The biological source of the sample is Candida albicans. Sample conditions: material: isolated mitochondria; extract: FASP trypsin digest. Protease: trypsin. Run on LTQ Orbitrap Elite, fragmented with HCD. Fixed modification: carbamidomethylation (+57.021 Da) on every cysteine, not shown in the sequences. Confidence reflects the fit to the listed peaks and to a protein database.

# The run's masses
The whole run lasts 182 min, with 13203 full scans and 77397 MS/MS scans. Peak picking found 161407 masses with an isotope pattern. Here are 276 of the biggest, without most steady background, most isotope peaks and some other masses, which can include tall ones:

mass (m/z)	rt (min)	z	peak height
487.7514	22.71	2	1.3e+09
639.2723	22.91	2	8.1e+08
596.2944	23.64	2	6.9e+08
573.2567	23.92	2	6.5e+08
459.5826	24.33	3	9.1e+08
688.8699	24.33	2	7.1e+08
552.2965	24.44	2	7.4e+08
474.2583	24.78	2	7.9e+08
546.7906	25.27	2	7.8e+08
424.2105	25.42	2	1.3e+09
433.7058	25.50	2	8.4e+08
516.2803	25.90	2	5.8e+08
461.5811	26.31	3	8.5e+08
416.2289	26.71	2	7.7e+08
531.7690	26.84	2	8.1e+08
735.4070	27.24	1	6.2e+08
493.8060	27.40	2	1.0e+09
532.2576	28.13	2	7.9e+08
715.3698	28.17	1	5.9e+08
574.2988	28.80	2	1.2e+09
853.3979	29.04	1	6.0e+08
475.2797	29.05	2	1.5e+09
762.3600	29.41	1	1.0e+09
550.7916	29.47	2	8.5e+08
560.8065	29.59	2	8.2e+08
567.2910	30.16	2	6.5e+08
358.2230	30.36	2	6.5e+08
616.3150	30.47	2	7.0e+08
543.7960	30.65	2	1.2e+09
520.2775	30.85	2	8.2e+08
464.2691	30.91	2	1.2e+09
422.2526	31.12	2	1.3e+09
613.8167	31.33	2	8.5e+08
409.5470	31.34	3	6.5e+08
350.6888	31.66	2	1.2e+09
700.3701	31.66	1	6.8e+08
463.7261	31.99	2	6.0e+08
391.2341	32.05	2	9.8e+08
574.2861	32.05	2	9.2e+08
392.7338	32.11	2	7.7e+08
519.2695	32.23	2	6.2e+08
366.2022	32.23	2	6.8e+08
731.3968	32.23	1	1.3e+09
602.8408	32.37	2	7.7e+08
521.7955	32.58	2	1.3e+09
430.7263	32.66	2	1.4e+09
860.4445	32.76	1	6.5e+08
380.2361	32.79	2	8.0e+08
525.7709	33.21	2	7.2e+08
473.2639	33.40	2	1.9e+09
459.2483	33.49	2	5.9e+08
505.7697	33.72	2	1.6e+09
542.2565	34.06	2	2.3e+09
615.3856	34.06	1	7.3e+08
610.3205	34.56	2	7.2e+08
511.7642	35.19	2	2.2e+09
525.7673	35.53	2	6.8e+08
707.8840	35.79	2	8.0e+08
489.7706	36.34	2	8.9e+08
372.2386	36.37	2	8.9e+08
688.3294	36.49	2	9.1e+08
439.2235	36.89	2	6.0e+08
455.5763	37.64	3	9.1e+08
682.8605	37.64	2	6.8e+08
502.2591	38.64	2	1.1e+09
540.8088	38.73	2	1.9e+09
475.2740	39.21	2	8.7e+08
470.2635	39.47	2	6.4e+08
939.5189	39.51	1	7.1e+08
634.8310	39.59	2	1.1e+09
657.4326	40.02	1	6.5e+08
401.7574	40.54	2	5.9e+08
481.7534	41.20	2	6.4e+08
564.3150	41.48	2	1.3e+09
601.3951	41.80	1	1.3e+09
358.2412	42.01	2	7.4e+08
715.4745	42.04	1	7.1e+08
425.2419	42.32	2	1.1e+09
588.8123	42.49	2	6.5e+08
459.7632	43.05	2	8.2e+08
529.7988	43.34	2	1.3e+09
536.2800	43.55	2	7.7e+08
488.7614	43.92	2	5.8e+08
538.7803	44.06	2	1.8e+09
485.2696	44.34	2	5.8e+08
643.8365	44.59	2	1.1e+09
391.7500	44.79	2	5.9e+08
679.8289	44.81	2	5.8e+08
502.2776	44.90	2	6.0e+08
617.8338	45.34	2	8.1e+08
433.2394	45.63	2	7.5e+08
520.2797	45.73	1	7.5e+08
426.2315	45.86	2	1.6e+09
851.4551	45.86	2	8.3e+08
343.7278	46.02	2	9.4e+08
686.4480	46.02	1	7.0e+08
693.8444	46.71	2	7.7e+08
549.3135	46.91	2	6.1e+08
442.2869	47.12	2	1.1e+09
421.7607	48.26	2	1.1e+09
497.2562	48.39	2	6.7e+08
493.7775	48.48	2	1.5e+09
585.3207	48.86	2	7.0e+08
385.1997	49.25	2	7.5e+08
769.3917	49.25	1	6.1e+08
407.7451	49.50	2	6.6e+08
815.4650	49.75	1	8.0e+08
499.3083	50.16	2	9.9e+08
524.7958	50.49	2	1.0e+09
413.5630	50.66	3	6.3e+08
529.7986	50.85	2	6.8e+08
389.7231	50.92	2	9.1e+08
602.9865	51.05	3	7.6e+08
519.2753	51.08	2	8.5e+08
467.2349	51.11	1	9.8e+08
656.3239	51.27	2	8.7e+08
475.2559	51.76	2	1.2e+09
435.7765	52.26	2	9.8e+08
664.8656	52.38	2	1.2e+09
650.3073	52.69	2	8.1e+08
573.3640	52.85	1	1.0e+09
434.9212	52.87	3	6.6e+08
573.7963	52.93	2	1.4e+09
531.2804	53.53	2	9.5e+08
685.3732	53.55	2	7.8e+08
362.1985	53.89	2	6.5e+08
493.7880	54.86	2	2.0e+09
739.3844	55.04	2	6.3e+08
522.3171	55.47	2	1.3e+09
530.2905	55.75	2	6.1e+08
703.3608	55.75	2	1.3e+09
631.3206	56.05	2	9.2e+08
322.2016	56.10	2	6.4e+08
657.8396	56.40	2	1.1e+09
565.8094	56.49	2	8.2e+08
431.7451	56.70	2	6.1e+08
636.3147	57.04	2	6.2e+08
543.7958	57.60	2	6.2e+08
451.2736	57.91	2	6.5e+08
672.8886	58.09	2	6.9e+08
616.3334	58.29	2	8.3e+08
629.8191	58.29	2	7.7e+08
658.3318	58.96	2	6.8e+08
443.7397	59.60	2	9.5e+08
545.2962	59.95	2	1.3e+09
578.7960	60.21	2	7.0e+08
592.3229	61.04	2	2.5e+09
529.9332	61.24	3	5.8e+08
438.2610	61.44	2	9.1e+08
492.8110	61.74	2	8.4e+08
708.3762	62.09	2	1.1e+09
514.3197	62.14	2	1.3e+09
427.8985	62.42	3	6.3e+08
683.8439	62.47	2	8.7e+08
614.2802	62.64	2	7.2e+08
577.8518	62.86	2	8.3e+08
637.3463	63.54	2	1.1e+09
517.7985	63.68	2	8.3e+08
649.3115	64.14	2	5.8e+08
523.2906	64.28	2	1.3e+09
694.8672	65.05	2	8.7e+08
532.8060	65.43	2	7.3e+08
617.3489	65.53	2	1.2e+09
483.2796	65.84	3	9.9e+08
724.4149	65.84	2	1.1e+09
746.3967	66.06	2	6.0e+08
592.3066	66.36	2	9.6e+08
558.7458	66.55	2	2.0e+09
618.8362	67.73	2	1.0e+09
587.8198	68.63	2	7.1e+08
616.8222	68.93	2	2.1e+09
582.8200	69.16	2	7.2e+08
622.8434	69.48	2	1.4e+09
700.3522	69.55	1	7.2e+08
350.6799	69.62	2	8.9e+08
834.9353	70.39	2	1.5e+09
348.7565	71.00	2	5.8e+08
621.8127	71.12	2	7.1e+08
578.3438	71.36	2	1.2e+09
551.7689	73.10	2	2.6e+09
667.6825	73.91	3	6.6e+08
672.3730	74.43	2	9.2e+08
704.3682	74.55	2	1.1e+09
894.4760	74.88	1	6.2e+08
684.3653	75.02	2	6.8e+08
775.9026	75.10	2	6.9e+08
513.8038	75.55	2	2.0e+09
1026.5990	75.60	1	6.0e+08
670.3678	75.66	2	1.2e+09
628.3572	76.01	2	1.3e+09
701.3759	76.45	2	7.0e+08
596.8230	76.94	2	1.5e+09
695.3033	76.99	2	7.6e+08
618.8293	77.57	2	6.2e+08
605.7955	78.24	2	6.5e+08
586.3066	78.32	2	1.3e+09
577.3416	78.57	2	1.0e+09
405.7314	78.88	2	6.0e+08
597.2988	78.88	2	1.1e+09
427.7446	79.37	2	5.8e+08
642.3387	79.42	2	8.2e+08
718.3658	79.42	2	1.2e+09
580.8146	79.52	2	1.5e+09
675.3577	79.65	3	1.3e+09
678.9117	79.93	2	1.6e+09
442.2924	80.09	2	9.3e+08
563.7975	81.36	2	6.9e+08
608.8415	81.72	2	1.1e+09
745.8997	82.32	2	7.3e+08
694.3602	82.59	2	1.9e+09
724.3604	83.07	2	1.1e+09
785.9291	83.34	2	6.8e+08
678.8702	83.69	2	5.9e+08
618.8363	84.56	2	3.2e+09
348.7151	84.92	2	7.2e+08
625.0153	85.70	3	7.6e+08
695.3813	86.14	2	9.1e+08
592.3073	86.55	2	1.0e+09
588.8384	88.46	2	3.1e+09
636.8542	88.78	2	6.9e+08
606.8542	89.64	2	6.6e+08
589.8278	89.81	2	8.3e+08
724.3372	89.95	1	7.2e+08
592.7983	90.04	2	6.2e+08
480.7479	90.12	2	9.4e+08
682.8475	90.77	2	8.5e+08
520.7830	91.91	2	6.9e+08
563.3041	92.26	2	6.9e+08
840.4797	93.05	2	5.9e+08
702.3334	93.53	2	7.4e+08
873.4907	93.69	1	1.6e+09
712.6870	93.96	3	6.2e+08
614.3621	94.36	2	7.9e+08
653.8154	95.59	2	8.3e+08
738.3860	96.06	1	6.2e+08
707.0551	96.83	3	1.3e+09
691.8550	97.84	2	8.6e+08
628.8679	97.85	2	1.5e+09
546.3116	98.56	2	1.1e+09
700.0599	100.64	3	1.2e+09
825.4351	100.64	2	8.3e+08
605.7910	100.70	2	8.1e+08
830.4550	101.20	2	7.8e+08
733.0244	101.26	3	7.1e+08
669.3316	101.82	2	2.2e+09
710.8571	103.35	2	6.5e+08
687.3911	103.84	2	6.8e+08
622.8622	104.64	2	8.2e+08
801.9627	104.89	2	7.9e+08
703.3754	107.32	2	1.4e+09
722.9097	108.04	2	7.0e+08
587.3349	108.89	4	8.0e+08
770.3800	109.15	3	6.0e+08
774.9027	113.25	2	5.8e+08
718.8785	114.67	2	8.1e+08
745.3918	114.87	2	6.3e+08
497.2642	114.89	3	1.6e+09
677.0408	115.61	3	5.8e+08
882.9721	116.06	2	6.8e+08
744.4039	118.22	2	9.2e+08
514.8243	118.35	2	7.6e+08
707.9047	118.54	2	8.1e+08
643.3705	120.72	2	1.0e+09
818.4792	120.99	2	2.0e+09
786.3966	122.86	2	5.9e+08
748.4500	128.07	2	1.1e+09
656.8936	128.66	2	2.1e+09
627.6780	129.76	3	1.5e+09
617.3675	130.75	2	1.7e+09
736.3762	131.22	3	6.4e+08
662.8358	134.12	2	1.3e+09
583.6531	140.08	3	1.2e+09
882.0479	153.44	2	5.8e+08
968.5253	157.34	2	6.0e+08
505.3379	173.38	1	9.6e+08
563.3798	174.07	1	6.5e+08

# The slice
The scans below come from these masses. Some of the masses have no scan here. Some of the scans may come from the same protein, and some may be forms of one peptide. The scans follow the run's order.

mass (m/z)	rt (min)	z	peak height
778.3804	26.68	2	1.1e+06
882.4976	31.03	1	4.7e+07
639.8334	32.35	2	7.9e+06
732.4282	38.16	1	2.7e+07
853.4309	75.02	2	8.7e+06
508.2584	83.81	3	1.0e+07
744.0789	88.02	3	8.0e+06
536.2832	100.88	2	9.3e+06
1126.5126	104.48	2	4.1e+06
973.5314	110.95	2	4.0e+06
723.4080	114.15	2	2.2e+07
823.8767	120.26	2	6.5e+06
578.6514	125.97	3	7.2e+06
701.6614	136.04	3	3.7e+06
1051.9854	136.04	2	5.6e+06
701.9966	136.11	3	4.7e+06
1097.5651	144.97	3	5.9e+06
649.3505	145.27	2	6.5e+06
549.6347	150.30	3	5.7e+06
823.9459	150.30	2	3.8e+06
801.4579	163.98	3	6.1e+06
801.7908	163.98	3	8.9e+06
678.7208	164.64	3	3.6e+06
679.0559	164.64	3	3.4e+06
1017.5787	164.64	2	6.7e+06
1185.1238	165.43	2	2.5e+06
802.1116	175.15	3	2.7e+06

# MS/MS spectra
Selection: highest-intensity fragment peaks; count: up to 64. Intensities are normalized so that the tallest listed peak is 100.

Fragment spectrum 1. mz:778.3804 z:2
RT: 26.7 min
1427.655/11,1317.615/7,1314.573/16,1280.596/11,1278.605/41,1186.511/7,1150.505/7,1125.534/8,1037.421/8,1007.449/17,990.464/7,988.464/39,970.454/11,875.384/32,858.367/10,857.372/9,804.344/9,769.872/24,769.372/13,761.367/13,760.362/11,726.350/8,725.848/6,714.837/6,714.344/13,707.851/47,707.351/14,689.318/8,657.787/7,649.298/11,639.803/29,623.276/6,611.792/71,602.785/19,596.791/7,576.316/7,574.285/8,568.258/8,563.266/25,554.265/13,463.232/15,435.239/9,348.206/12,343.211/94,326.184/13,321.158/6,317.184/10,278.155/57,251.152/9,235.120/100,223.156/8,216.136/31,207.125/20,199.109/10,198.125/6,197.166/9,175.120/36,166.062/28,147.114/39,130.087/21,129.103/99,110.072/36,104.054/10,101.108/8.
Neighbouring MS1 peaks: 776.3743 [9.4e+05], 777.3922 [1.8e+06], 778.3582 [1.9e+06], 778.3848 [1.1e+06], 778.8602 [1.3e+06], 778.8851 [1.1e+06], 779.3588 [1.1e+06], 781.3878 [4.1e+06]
Fragment assignments:
147.114  y1
278.155  y2
623.276  y5
1314.573  y10
657.787  y10^2
1427.655  y11
1278.605  b10
639.803  b10^2
129.103  y1-18
130.087  y1-17
101.108  a1
769.372  precursor-18^2
769.872  precursor-17^2
104.054  imm M
Interpretation: KIEQYRDETDMK [strong]

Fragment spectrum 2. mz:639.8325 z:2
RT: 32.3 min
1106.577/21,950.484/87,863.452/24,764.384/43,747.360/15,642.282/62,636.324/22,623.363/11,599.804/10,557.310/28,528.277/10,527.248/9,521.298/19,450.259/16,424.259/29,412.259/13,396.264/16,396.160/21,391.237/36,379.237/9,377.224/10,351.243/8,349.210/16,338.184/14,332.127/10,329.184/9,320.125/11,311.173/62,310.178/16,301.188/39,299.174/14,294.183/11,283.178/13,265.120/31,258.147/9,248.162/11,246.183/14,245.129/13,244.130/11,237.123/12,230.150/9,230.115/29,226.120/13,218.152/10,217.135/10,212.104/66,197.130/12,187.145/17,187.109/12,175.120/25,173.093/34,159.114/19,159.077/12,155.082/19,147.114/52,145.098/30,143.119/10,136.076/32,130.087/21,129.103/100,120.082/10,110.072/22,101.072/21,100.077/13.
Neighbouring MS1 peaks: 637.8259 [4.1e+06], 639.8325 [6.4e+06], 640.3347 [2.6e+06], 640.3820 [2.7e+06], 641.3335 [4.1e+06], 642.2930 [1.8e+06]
Fragment assignments:
147.114  y1
248.162  y2
349.210  y3
450.259  y4
521.298  y5
636.324  y6
764.384  y7
863.452  y8
950.484  y9
1106.577  y11
173.093  b2
230.115  b3
329.184  b4
129.103  y1-18
130.087  y1-17
230.150  y2-18
747.360  y7-17
155.082  b2-18
212.104  b3-18
311.173  b4-18
145.098  a2
301.188  a4
159.077  int TG
159.114  int VS-28
187.109  int VS
226.120  int GVS-18
244.130  int GVS
258.147  int TGV
101.072  imm Q
Interpretation: ATGVSVQDATTTK [very strong]

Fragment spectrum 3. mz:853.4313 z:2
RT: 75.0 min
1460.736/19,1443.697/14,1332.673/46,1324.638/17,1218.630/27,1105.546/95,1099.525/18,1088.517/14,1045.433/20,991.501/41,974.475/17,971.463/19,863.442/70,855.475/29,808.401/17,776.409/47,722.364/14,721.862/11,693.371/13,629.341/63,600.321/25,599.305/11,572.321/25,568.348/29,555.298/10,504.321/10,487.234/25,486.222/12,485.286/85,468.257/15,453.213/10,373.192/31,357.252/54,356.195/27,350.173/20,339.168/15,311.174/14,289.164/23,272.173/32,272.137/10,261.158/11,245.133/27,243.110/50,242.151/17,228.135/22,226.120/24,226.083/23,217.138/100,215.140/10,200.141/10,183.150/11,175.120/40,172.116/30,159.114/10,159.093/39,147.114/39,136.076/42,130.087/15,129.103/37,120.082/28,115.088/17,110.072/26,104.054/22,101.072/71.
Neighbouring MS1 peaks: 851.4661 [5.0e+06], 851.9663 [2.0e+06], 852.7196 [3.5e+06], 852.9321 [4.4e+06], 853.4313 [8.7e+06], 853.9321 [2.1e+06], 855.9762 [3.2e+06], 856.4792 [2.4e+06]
Fragment assignments:
175.120  y1
289.164  y2
485.286  y4
572.321  y5
629.341  y6
776.409  y7
863.442  y8
991.501  y9
1105.546  y10
1218.630  y11
1332.673  y12
1460.736  y13
245.133  b2
373.192  b3
487.234  b4
600.321  b5
272.137  y2-17
468.257  y4-17
974.475  y9-17
1088.517  y10-17
1443.697  y13-17
721.862  y13-18^2
722.364  y13-17^2
217.138  a2
200.141  int NL-28
228.135  int NL
242.151  int IQ
243.110  int QN
311.174  int PVN
356.195  int IQN
101.072  imm Q
104.054  imm M
120.082  imm F
Interpretation: MIQNLNQSFGSPVNR picked at isotope +1 [very strong]

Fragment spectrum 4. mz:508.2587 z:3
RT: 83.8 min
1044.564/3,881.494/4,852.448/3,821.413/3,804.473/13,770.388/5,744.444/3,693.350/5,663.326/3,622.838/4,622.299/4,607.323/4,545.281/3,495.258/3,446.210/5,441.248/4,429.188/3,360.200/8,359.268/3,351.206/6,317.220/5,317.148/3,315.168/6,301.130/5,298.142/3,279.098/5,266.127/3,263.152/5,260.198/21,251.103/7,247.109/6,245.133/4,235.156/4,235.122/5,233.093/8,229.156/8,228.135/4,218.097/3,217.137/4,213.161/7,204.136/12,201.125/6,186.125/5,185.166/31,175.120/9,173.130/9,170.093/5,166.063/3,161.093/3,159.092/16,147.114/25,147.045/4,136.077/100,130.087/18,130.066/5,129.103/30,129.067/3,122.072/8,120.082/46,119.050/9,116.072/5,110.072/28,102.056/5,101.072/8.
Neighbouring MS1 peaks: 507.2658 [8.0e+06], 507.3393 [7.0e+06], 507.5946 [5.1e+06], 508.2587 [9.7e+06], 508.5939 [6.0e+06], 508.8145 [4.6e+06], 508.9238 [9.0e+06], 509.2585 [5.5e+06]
Fragment assignments:
147.114  y1
260.198  y2
881.494  y7
441.248  y7^2
622.838  y10^2
279.098  b2
129.103  y1-18
130.087  y1-17
251.103  a2
429.188  int YHQ
101.072  imm Q
110.072  imm H
136.077  imm Y
Interpretation: YDSIYHQLQDLK [strong]

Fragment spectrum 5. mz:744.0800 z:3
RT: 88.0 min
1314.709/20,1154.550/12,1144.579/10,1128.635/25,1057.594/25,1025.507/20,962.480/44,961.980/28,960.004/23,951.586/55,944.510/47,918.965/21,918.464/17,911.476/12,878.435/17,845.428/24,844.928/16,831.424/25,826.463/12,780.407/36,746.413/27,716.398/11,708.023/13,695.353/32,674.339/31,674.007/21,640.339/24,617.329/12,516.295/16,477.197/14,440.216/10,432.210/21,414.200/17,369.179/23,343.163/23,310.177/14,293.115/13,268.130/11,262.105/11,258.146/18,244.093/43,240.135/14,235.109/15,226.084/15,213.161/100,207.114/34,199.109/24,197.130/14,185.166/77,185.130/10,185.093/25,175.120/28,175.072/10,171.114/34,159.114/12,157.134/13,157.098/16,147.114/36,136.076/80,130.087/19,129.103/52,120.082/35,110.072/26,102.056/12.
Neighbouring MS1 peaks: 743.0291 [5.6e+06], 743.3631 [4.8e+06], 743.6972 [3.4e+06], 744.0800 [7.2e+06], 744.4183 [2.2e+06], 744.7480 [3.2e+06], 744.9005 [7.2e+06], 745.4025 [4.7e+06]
Fragment assignments:
147.114  y1
310.177  y2
1314.709  y11
911.476  y15^2
960.004  y16^2
640.339  y16^3
213.161  b2
129.103  y1-18
130.087  y1-17
185.166  a2
477.197  int PSYE
102.056  imm E
110.072  imm H
136.076  imm Y
Interpretation: VIVPSYEKPIHESLSQIYK [strong]
Likely co-fragmented peptide: SSSVAIIDVNDLQK [z=2] - b2 175.072, b3 262.105, b5 432.210, y5 617.329, y6 716.398, y7 831.424, y8 944.510, y9 1057.594, y10 1128.635

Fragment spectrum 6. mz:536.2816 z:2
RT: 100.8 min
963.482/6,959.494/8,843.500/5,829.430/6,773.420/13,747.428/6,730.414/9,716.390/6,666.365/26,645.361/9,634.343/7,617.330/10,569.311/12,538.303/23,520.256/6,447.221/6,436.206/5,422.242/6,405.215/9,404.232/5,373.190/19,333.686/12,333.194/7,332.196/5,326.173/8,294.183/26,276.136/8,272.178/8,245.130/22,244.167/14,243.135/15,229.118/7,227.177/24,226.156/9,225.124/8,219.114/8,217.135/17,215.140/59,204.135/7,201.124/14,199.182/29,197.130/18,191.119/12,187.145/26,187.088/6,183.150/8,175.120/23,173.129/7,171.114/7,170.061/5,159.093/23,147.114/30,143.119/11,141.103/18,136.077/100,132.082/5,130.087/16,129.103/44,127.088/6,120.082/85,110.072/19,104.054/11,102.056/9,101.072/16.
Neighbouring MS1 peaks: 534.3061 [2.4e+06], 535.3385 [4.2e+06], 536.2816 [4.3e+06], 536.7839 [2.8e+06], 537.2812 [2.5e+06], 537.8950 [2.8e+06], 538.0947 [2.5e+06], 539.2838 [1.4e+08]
Fragment assignments:
147.114  y1
294.183  y2
422.242  y3
569.311  y4
666.365  y5
333.686  y5^2
829.430  y6
243.135  b2
129.103  y1-18
130.087  y1-17
404.232  y3-18
405.215  y3-17
225.124  b2-18
102.056  a1
215.140  a2
217.135  int PF-28
245.130  int PF
276.136  int FQ
373.190  int PFQ
520.256  int PFQF
101.072  imm Q
120.082  imm F
136.077  imm Y
Interpretation: ELYPFQFK [very strong]

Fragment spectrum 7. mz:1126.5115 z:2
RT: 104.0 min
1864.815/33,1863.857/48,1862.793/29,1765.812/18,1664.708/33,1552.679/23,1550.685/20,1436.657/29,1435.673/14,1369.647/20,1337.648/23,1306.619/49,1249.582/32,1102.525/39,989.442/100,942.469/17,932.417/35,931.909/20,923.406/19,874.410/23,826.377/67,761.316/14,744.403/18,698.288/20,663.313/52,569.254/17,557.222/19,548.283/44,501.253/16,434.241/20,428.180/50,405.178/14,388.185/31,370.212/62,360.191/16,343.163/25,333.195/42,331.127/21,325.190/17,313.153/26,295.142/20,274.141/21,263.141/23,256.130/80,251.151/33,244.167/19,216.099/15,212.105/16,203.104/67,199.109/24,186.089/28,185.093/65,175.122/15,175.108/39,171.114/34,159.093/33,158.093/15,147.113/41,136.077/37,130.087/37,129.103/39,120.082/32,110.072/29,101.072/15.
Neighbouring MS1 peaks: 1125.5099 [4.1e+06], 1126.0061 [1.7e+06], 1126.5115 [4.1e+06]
Fragment assignments:
147.113  y1
333.195  y2
434.241  y3
548.283  y4
663.313  y5
826.377  y6
989.442  y7
1102.525  y8
1249.582  y9
1306.619  y10
1435.673  y11
1550.685  y12
1664.708  y13
931.909  y15^2
203.104  b2
274.141  b3
388.185  b4
129.103  y1-18
130.087  y1-17
923.406  y15-17^2
185.093  b2-18
256.130  b3-18
569.254  b6-17
175.108  a2
360.191  a4
158.093  int AN-28
171.114  int PT-28
186.089  int AN
199.109  int PT
212.105  int NP
216.099  int TN
295.142  int NPT-18
313.153  int NPT
331.127  int TND
428.180  int PTND
557.222  int PTNDE
120.082  imm F
136.077  imm Y
159.093  imm W
932.417  y15^2 13C
Interpretation: TTANPTNDEGFIYYDNTWK picked at isotope +2 [very strong]

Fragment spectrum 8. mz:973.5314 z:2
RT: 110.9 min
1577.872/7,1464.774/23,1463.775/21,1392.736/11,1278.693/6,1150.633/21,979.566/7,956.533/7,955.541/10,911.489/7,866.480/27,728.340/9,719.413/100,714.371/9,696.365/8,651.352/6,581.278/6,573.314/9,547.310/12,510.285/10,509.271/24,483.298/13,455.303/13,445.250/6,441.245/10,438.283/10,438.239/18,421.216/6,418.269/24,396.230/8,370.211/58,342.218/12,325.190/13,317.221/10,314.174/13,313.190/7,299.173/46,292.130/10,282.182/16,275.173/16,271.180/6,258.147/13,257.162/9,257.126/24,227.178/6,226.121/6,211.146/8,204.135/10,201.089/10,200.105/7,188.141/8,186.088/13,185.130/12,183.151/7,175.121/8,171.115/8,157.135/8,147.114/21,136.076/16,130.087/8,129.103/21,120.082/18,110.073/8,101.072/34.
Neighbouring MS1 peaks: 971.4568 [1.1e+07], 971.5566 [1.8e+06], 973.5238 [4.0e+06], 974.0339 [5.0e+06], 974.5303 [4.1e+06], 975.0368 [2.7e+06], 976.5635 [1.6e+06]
Fragment assignments:
147.114  y1
275.173  y2
438.239  y3
509.271  y4
719.413  y6
866.480  y7
979.566  y8
547.310  y9^2
1150.633  y10
1278.693  y11
1392.736  y12
1463.775  y13
171.115  b2
299.173  b3
370.211  b4
483.298  b5
129.103  y1-18
130.087  y1-17
257.162  y2-18
258.147  y2-17
651.352  b7-17
271.180  a3
342.218  a4
455.303  a5
157.135  int AI-28
183.151  int PL-28
185.130  int AI
186.088  int GQ
200.105  int QA
211.146  int PL
257.126  int GQA
282.182  int PLA
292.130  int YQ
313.190  int QAI
445.250  int PLAY
101.072  imm Q
120.082  imm F
136.076  imm Y
1464.774  y13 13C
Interpretation: LGQAIANQGNLFPLAYQK [very strong]

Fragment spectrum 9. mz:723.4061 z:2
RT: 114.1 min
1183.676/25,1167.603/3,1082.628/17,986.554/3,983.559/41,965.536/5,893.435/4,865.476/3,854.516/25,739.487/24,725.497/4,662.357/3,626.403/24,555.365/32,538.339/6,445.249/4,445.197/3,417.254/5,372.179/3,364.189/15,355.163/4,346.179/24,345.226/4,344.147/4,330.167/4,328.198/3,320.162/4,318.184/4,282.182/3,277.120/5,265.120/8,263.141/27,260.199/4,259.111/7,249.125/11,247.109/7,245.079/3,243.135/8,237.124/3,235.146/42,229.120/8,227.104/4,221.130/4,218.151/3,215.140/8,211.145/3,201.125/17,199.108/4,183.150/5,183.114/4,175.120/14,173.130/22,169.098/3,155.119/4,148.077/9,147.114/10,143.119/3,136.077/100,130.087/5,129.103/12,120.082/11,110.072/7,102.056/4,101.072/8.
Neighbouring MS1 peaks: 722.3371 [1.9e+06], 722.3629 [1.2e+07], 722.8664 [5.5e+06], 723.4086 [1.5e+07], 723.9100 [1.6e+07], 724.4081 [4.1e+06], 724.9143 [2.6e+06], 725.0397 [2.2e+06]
Fragment assignments:
175.120  y1
345.226  y3
555.365  y5
626.403  y6
739.487  y7
854.516  y8
983.559  y9
1082.628  y10
1183.676  y11
263.141  b2
364.189  b3
328.198  y3-17
538.339  y5-17
346.179  b3-18
445.249  b4-18
235.146  a2
169.098  int AP
173.130  int TV-28
183.114  int TV-18
183.150  int PI-28
201.125  int TV
211.145  int PI
229.120  int VE
237.124  int YT-28
245.079  int ED
247.109  int YT-18
265.120  int YT
282.182  int LAP
330.167  int TVE
344.147  int VED
445.197  int TVED
102.056  imm E
136.077  imm Y
Interpretation: VYTVEDLAPIGIR [very strong]

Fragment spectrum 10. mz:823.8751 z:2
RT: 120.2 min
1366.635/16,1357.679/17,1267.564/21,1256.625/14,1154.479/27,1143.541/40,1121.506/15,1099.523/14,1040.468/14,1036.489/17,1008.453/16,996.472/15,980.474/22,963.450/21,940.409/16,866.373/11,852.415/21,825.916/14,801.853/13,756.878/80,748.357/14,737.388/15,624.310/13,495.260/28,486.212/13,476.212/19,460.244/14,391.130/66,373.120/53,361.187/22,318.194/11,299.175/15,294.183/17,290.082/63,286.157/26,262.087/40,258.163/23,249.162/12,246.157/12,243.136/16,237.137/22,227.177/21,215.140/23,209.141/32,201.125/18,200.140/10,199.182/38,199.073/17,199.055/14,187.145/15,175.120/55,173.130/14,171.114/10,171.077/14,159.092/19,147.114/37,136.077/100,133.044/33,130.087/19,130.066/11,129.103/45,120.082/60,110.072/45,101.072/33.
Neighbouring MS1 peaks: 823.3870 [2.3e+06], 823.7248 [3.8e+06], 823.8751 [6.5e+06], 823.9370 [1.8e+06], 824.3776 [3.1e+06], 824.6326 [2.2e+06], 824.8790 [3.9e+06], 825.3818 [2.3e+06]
Fragment assignments:
147.114  y1
294.183  y2
495.260  y4
737.388  y6
852.415  y7
980.474  y8
1143.541  y9
1256.625  y10
1357.679  y11
290.082  b2
391.130  b3
129.103  y1-18
130.087  y1-17
963.450  y8-17
373.120  b3-18
133.044  a1
262.087  a2
187.145  int TL-28
215.140  int TL
243.136  int LE
101.072  imm Q
120.082  imm F
136.077  imm Y
Interpretation: CETLYQDLESNFK [very strong]

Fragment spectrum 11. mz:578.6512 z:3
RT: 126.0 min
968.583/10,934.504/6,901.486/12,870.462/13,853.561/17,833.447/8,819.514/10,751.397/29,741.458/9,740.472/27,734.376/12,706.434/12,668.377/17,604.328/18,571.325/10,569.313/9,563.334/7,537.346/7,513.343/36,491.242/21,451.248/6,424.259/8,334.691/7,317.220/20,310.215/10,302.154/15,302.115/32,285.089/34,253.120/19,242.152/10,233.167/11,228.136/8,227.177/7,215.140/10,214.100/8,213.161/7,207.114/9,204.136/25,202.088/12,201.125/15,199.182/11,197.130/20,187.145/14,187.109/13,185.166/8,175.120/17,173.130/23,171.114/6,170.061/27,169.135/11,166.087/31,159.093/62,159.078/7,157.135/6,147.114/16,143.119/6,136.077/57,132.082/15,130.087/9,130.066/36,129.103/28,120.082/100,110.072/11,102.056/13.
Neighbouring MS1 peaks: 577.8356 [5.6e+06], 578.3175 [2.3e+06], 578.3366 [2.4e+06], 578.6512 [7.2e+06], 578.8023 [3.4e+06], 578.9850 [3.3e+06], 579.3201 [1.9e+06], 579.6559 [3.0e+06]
Fragment assignments:
175.120  y1
491.242  y4
604.328  y5
751.397  y6
870.462  b8
734.376  y6-17
102.056  imm E
120.082  imm F
Interpretation: KLDVIGDEIFINAMR [strong]
Likely co-fragmented peptide: WDLGGLPVIGK [z=2] - y1 147.114, y2 204.136, b2 302.115, y3 317.220, y5 513.343, y8 740.472, y9 853.561, y10 968.583

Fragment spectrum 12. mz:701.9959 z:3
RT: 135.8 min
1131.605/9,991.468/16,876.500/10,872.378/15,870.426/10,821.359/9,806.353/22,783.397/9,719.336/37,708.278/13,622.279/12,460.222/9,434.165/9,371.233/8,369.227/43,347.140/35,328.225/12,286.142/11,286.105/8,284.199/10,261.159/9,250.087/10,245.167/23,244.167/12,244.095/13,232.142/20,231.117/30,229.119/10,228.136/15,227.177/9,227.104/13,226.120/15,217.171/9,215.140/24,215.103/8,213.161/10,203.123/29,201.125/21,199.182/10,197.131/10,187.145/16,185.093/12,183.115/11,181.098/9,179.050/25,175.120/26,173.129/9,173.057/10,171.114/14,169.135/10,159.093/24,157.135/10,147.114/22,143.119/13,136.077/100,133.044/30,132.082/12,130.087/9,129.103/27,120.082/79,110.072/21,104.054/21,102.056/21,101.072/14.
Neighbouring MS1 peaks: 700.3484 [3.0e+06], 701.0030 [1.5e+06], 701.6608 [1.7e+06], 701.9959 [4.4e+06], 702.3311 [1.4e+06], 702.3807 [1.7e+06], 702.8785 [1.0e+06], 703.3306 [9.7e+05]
Fragment assignments:
147.114  y1
783.397  y7
870.426  y8
129.103  y1-18
130.087  y1-17
181.098  b2-18
171.114  a2
102.056  imm E
120.082  imm F
159.093  imm W
Interpretation: TPWTDEFLNESSSIDSFK picked at isotope +1 [weak]

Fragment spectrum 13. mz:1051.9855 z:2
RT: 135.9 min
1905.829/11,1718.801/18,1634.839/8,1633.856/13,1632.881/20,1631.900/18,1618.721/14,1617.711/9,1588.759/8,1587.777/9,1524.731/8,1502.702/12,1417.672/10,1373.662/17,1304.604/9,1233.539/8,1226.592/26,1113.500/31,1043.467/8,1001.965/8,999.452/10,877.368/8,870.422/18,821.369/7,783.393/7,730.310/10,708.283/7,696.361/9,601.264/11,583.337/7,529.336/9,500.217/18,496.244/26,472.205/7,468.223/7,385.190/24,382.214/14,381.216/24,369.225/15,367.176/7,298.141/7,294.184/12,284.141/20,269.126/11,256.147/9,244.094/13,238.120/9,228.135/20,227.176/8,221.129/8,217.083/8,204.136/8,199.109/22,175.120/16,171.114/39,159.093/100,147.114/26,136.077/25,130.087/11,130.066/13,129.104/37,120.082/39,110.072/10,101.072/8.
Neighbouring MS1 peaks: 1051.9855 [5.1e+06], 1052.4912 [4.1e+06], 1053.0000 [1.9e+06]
Fragment assignments:
147.114  y1
294.184  y2
381.216  y3
496.244  y4
696.361  y6
783.393  y7
870.422  y8
999.452  y9
1113.500  y10
1226.592  y11
1373.662  y12
1502.702  y13
1617.711  y14
1718.801  y15
199.109  b2
385.190  b3
601.264  b5
730.310  b6
877.368  b7
1233.539  b10
129.104  y1-18
130.087  y1-17
367.176  b3-18
468.223  b4-18
171.114  a2
1043.467  precursor-17^2
217.083  int TD
228.135  int LN
244.094  int NE
256.147  int PW-28
284.141  int PW
500.217  int PWTD
120.082  imm F
159.093  imm W
1618.721  y14 13C
Interpretation: TPWTDEFLNESSSIDSFK [very strong]

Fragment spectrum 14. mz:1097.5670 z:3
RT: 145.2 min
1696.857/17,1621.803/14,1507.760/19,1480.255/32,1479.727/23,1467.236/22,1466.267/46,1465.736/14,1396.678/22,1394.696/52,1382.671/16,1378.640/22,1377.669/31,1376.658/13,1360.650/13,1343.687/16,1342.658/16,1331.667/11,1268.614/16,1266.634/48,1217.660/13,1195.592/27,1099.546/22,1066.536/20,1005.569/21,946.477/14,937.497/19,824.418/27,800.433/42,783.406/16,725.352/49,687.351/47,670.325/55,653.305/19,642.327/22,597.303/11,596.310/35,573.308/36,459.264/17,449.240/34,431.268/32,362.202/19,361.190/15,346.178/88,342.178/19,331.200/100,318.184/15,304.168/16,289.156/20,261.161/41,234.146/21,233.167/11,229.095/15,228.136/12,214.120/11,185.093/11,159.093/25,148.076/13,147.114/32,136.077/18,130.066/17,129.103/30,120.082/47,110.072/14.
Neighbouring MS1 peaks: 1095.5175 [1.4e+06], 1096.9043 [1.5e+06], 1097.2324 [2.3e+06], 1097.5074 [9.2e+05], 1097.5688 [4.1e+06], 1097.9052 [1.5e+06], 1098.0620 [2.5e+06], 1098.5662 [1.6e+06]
Fragment assignments: no ion series assigned
Interpretation: no confident match

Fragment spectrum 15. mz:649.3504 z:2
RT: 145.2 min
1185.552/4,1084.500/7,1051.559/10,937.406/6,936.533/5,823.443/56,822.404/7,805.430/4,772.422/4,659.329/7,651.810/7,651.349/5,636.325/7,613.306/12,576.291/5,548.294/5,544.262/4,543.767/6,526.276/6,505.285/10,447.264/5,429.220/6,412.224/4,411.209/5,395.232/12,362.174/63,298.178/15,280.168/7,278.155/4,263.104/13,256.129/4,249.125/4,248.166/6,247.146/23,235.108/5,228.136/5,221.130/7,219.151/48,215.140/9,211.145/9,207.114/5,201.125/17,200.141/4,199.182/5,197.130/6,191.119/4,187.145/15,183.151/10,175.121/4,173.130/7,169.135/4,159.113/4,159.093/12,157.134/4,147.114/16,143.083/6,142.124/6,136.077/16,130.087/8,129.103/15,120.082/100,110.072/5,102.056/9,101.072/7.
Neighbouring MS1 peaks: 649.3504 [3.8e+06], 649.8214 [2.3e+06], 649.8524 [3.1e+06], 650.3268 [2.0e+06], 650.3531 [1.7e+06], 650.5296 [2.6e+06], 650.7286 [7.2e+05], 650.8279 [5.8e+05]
Fragment assignments:
147.114  y1
395.232  y3
526.276  y4
613.306  y5
823.443  y7
412.224  y7^2
936.533  y8
1051.559  y9
247.146  b2
362.174  b3
772.422  b7
129.103  y1-18
130.087  y1-17
805.430  y7-18
219.151  a2
173.130  int LS-28
183.151  int IP-28
201.125  int LS
211.145  int IP
221.130  int FT-28
235.108  int FD-28
249.125  int FT
263.104  int FD
280.168  int PLS-18
298.178  int PLS
429.220  int PLSM
576.291  int PLSMF
120.082  imm F
Interpretation: VFDIPLSMFTK [very strong]
Likely co-fragmented peptide: ITFDWMGGLMK [z=2] - b2 215.140, y2 278.155, y5 505.285, y6 636.325, y7 822.404, y9 1084.500, y10 1185.552

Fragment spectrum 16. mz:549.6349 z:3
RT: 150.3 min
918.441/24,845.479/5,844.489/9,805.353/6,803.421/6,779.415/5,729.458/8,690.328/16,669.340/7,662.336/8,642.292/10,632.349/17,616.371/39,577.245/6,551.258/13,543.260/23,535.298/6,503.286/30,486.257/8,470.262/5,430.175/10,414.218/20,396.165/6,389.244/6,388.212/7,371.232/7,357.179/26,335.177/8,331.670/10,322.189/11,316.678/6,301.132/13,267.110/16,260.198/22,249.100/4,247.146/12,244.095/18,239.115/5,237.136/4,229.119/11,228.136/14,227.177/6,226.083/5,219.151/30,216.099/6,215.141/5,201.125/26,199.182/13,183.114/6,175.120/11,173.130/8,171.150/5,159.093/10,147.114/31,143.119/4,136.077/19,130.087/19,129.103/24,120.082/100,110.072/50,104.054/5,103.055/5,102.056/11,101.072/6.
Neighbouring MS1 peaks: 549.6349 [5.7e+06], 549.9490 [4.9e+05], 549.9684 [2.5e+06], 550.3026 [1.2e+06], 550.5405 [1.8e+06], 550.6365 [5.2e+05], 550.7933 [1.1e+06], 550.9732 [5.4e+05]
Fragment assignments:
147.114  y1
260.198  y2
389.244  y3
503.286  y4
616.371  y5
729.458  y6
844.489  y7
414.218  b3
543.260  b4
690.328  b5
803.421  b6
918.441  b7
129.103  y1-18
130.087  y1-17
371.232  y3-18
486.257  y4-17
662.336  a5
199.182  int IL-28
201.125  int LD-28
216.099  int NE-28
226.083  int NE-18
227.177  int IL
228.136  int LN
229.119  int LD
239.115  int HE-28
244.095  int NE
249.100  int HE-18
267.110  int HE
301.132  int YH
357.179  int LNE
430.175  int YHE
470.262  int ILNE
577.245  int YHEF
102.056  imm E
110.072  imm H
120.082  imm F
136.077  imm Y
Interpretation: IYHEFLDILNELK [very strong]

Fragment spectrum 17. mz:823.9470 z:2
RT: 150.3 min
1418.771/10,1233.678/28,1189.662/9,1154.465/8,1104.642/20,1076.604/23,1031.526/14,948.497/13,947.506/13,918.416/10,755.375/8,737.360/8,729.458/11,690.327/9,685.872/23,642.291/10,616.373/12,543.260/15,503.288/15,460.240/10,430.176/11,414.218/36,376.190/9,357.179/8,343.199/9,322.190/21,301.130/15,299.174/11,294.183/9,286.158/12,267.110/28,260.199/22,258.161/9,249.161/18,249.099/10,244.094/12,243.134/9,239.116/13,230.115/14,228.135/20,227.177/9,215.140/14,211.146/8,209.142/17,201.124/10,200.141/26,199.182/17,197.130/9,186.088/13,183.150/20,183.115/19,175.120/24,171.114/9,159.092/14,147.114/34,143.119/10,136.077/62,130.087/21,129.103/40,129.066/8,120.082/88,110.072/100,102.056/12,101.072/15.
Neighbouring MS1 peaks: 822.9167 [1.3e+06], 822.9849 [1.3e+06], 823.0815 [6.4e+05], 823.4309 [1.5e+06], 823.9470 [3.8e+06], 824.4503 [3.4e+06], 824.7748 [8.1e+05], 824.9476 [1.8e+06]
Same neutral mass as scan 16, at another charge and at about the same time. Recurring here: that scan's b3, b4, b5, y1, y2, y4, y5 and y6.
Fragment assignments:
147.114  y1
260.199  y2
503.288  y4
616.373  y5
729.458  y6
1104.642  y9
1233.678  y10
685.872  y11^2
414.218  b3
543.260  b4
690.327  b5
1031.526  b8
129.103  y1-18
130.087  y1-17
249.161  a2
199.182  int IL-28
200.141  int LN-28
215.140  int EL-28
227.177  int IL
228.135  int LN
239.116  int HE-28
243.134  int EL
244.094  int NE
249.099  int HE-18
267.110  int HE
301.130  int YH
357.179  int LNE
376.190  int FLD
430.176  int YHE
102.056  imm E
110.072  imm H
120.082  imm F
136.077  imm Y
Interpretation: IYHEFLDILNELK [very strong]

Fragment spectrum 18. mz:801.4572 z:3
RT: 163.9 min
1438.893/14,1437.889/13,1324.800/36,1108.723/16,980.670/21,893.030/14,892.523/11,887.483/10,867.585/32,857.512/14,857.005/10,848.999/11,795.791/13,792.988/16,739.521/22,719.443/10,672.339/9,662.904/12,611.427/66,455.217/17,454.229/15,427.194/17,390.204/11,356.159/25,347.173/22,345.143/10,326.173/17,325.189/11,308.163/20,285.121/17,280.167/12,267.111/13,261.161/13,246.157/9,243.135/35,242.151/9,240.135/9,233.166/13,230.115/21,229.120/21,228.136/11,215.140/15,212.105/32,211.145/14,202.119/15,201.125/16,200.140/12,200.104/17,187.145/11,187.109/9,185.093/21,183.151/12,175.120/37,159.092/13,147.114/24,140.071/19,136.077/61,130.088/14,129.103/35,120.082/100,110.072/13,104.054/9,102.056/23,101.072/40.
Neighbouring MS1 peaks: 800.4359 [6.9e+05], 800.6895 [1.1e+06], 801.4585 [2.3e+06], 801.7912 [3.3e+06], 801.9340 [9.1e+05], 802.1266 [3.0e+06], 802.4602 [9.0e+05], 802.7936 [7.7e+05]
Fragment assignments:
175.120  y1
611.427  y5
739.521  y6
867.585  y7
980.670  y8
1108.723  y9
1324.800  y11
662.904  y11^2
1437.889  y12
719.443  y12^2
792.988  y13^2
857.005  y14^2
892.523  y15^2
230.115  b2
212.105  b2-18
325.189  b3-18
326.173  b3-17
454.229  b4-18
455.217  b4-17
672.339  b6-18
101.072  a1
202.119  a2
795.791  precursor-17^3
183.151  int PI-28
187.145  int TL-28
200.104  int AQ
201.125  int IS
211.145  int PI
215.140  int TL
233.166  int FI-28
242.151  int QL
243.135  int LE
261.161  int FI
345.143  int SEQ
347.173  int FAQ
390.204  int LEF
102.056  imm E
120.082  imm F
857.512  y14^2 13C
893.030  y15^2 13C
1438.893  y12 13C
Interpretation: QTLEFAQFISEQLQKPILIR [very strong]

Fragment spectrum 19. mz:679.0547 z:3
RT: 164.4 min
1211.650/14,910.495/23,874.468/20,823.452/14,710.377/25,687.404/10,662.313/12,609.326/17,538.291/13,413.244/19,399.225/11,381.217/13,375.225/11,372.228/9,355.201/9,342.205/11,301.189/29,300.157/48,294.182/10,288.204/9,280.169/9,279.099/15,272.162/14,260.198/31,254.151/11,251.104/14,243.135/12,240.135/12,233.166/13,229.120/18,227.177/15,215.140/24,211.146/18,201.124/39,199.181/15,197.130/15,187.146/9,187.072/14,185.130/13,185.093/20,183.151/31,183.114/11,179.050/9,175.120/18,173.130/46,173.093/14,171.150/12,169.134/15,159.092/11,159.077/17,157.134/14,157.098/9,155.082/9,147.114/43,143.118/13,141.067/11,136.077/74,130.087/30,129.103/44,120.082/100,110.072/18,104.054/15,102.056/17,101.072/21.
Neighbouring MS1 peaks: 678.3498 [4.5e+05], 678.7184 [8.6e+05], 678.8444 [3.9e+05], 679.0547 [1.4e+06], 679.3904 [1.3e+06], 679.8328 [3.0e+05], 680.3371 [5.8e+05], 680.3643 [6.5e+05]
Fragment assignments:
147.114  y1
260.198  y2
375.225  y3
538.291  y4
609.326  y5
710.377  y6
823.452  y7
910.495  y8
1211.650  y11
187.072  b2
300.157  b3
413.244  b4
129.103  y1-18
130.087  y1-17
159.077  a2
272.162  a3
342.205  int DIL
399.225  int SPIT
136.077  imm Y
Interpretation: ADILLSPITSLSLTAYDIK picked at isotope +1 [very strong]

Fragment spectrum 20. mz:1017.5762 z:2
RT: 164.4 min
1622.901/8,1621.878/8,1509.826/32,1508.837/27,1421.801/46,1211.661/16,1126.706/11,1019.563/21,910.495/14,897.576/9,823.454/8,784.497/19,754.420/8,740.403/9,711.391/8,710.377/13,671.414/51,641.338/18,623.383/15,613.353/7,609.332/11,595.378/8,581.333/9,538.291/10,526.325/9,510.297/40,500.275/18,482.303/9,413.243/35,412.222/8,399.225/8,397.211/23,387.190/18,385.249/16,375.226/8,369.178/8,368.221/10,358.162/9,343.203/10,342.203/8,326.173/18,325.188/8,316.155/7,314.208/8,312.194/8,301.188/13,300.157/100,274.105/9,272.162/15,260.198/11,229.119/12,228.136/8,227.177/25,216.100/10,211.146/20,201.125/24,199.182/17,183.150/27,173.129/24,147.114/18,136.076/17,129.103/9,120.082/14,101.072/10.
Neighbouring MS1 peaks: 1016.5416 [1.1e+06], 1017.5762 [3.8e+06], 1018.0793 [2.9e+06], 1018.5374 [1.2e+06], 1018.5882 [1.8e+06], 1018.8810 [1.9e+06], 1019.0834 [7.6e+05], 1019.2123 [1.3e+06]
Fragment assignments:
147.114  y1
260.198  y2
375.226  y3
538.291  y4
609.332  y5
710.377  y6
823.454  y7
910.495  y8
1211.661  y11
1421.801  y13
1508.837  y14
300.157  b3
413.243  b4
526.325  b5
613.353  b6
129.103  y1-18
272.162  a3
385.249  a4
312.194  int PIT
314.208  int LLS
342.203  int DIL
399.225  int SPIT
136.076  imm Y
Interpretation: ADILLSPITSLSLTAYDIK [very strong]

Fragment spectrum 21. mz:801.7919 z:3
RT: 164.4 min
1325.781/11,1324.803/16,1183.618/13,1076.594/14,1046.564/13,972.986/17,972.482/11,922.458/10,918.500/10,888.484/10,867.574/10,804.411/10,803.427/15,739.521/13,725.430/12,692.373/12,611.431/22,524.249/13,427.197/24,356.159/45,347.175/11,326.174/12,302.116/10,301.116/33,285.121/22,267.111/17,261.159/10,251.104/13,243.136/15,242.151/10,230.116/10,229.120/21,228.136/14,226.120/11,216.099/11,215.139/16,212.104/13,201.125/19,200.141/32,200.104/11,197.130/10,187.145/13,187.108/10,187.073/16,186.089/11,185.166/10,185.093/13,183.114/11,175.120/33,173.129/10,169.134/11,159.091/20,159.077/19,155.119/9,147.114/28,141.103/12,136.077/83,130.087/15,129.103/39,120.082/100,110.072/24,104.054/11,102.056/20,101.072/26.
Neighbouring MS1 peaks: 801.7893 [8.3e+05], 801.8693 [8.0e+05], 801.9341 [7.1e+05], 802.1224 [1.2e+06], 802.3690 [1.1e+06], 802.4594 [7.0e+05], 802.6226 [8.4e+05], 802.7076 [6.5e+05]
Fragment assignments:
175.120  y1
611.431  y5
739.521  y6
867.574  y7
1324.803  y11
230.116  b2
212.104  b2-18
326.174  b3-17
101.072  a1
347.175  int FAQ
102.056  imm E
120.082  imm F
Interpretation: QTLEFAQFISEQLQKPILIR picked at isotope +1 [strong]

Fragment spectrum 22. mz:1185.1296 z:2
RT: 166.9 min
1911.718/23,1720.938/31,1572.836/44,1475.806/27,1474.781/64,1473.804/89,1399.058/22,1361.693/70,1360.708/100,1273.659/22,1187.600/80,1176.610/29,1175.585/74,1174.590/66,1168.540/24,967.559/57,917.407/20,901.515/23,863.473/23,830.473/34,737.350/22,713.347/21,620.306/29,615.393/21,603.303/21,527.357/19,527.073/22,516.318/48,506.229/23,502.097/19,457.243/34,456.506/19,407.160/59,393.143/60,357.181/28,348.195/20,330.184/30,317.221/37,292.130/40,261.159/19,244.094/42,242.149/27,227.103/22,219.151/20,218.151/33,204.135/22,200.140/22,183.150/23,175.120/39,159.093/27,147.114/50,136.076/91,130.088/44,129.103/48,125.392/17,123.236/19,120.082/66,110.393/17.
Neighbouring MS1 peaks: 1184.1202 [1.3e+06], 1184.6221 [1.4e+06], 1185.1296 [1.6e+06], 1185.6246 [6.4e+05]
Fragment assignments: no ion series assigned
Interpretation: no confident match
Seems to contain ions of: YQDAGLFVISVSGEASQVAQGIK [z=2] - y1 147.114, b2 292.130, y3 317.221, y5 516.318, y8 830.473, y9 901.515, y14 1360.708

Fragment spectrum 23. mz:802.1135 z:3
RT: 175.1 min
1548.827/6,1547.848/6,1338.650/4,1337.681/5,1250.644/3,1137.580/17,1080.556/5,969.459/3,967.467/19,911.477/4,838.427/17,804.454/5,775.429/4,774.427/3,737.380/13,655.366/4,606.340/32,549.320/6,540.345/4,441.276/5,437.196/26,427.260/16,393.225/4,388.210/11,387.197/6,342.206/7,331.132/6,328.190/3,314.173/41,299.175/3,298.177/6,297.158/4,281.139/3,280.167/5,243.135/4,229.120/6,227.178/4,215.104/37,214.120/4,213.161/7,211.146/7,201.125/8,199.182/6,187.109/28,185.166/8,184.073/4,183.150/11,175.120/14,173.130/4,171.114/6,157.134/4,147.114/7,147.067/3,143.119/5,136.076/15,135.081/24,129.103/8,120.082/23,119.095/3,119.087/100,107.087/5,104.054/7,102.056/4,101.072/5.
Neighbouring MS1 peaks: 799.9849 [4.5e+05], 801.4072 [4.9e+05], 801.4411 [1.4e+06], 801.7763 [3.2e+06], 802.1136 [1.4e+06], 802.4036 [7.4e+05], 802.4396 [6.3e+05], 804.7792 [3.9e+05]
Fragment assignments: no ion series assigned
Interpretation: unidentified
Seems to contain ions of: DVVLLDVTPLSLGIETMGGVFAR [z=3] - y1 175.120, b2 215.104, b3 314.173, y3 393.225, y6 606.340, b6 655.366, y7 737.380, y8 838.427, y9 967.467, y10 1080.556, y13 1337.681

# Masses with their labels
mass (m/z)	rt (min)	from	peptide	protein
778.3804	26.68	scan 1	KIEQYRDETDMK	CUB1
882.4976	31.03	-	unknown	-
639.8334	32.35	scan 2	ATGVSVQDATTTK	Peroxisome biogenesis protein (Q5ACV4)
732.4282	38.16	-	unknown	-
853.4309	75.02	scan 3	MIQNLNQSFGSPVNR picked at isotope +1	Protein kinase domain-containing protein (Q5AGB0)
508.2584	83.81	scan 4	YDSIYHQLQDLK	CUB1
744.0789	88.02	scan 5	VIVPSYEKPIHESLSQIYK	CUB1
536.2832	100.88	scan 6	ELYPFQFK	CUB1
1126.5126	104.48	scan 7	TTANPTNDEGFIYYDNTWK picked at isotope +2	Peroxisome biogenesis protein (Q5ACV4)
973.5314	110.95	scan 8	LGQAIANQGNLFPLAYQK	Protein kinase domain-containing protein (Q5AGB0)
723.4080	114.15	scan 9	VYTVEDLAPIGIR	CUB1
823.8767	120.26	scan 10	CETLYQDLESNFK	CUB1
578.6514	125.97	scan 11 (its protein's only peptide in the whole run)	KLDVIGDEIFINAMR	FBP1 (rests on one peptide)
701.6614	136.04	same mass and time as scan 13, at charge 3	TPWTDEFLNESSSIDSFK	Peroxisome biogenesis protein (Q5ACV4)
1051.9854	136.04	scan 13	TPWTDEFLNESSSIDSFK	Peroxisome biogenesis protein (Q5ACV4)
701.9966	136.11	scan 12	TPWTDEFLNESSSIDSFK picked at isotope +1 (uncertain)	Peroxisome biogenesis protein (Q5ACV4), if the peptide is right
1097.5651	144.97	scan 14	unknown	-
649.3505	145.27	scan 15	VFDIPLSMFTK	Protein kinase domain-containing protein (Q5AGB0)
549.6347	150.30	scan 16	IYHEFLDILNELK	CUB1
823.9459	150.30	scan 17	IYHEFLDILNELK	CUB1
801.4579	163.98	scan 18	QTLEFAQFISEQLQKPILIR	Dolichyl-diphosphooligosaccharide--protein glycotransferase (A0A1D8PKN1)
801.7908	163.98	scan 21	QTLEFAQFISEQLQKPILIR picked at isotope +1	Dolichyl-diphosphooligosaccharide--protein glycotransferase (A0A1D8PKN1)
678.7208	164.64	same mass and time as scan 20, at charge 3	ADILLSPITSLSLTAYDIK	Peroxisome biogenesis protein (Q5ACV4)
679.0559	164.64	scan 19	ADILLSPITSLSLTAYDIK picked at isotope +1	Peroxisome biogenesis protein (Q5ACV4)
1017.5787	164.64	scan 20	ADILLSPITSLSLTAYDIK	Peroxisome biogenesis protein (Q5ACV4)
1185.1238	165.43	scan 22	unknown	-
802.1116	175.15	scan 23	unknown	-

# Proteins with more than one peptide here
- Scans 1, 4, 5, 6, 9, 10, 16 and 17: 7 peptides of Uncharacterized protein (CUB1, Q5APB5). These scans cover residues 44-62, 83-95, 160-172, 218-230, 287-298, 362-373 and 481-488 of its 616 residues.
- Scans 2, 7, 13, 19 and 20: 4 peptides of Peroxisome biogenesis protein (CAALFM_C200190CA, Q5ACV4). These scans cover residues 160-178, 302-319, 366-384 and 425-437 of its 462 residues. Scan 12 may belong here too.
- Scans 3, 8 and 15: 3 peptides of Protein kinase domain-containing protein (CAALFM_C502560CA, Q5AGB0). These scans cover residues 142-159, 250-260 and 489-503 of its 584 residues.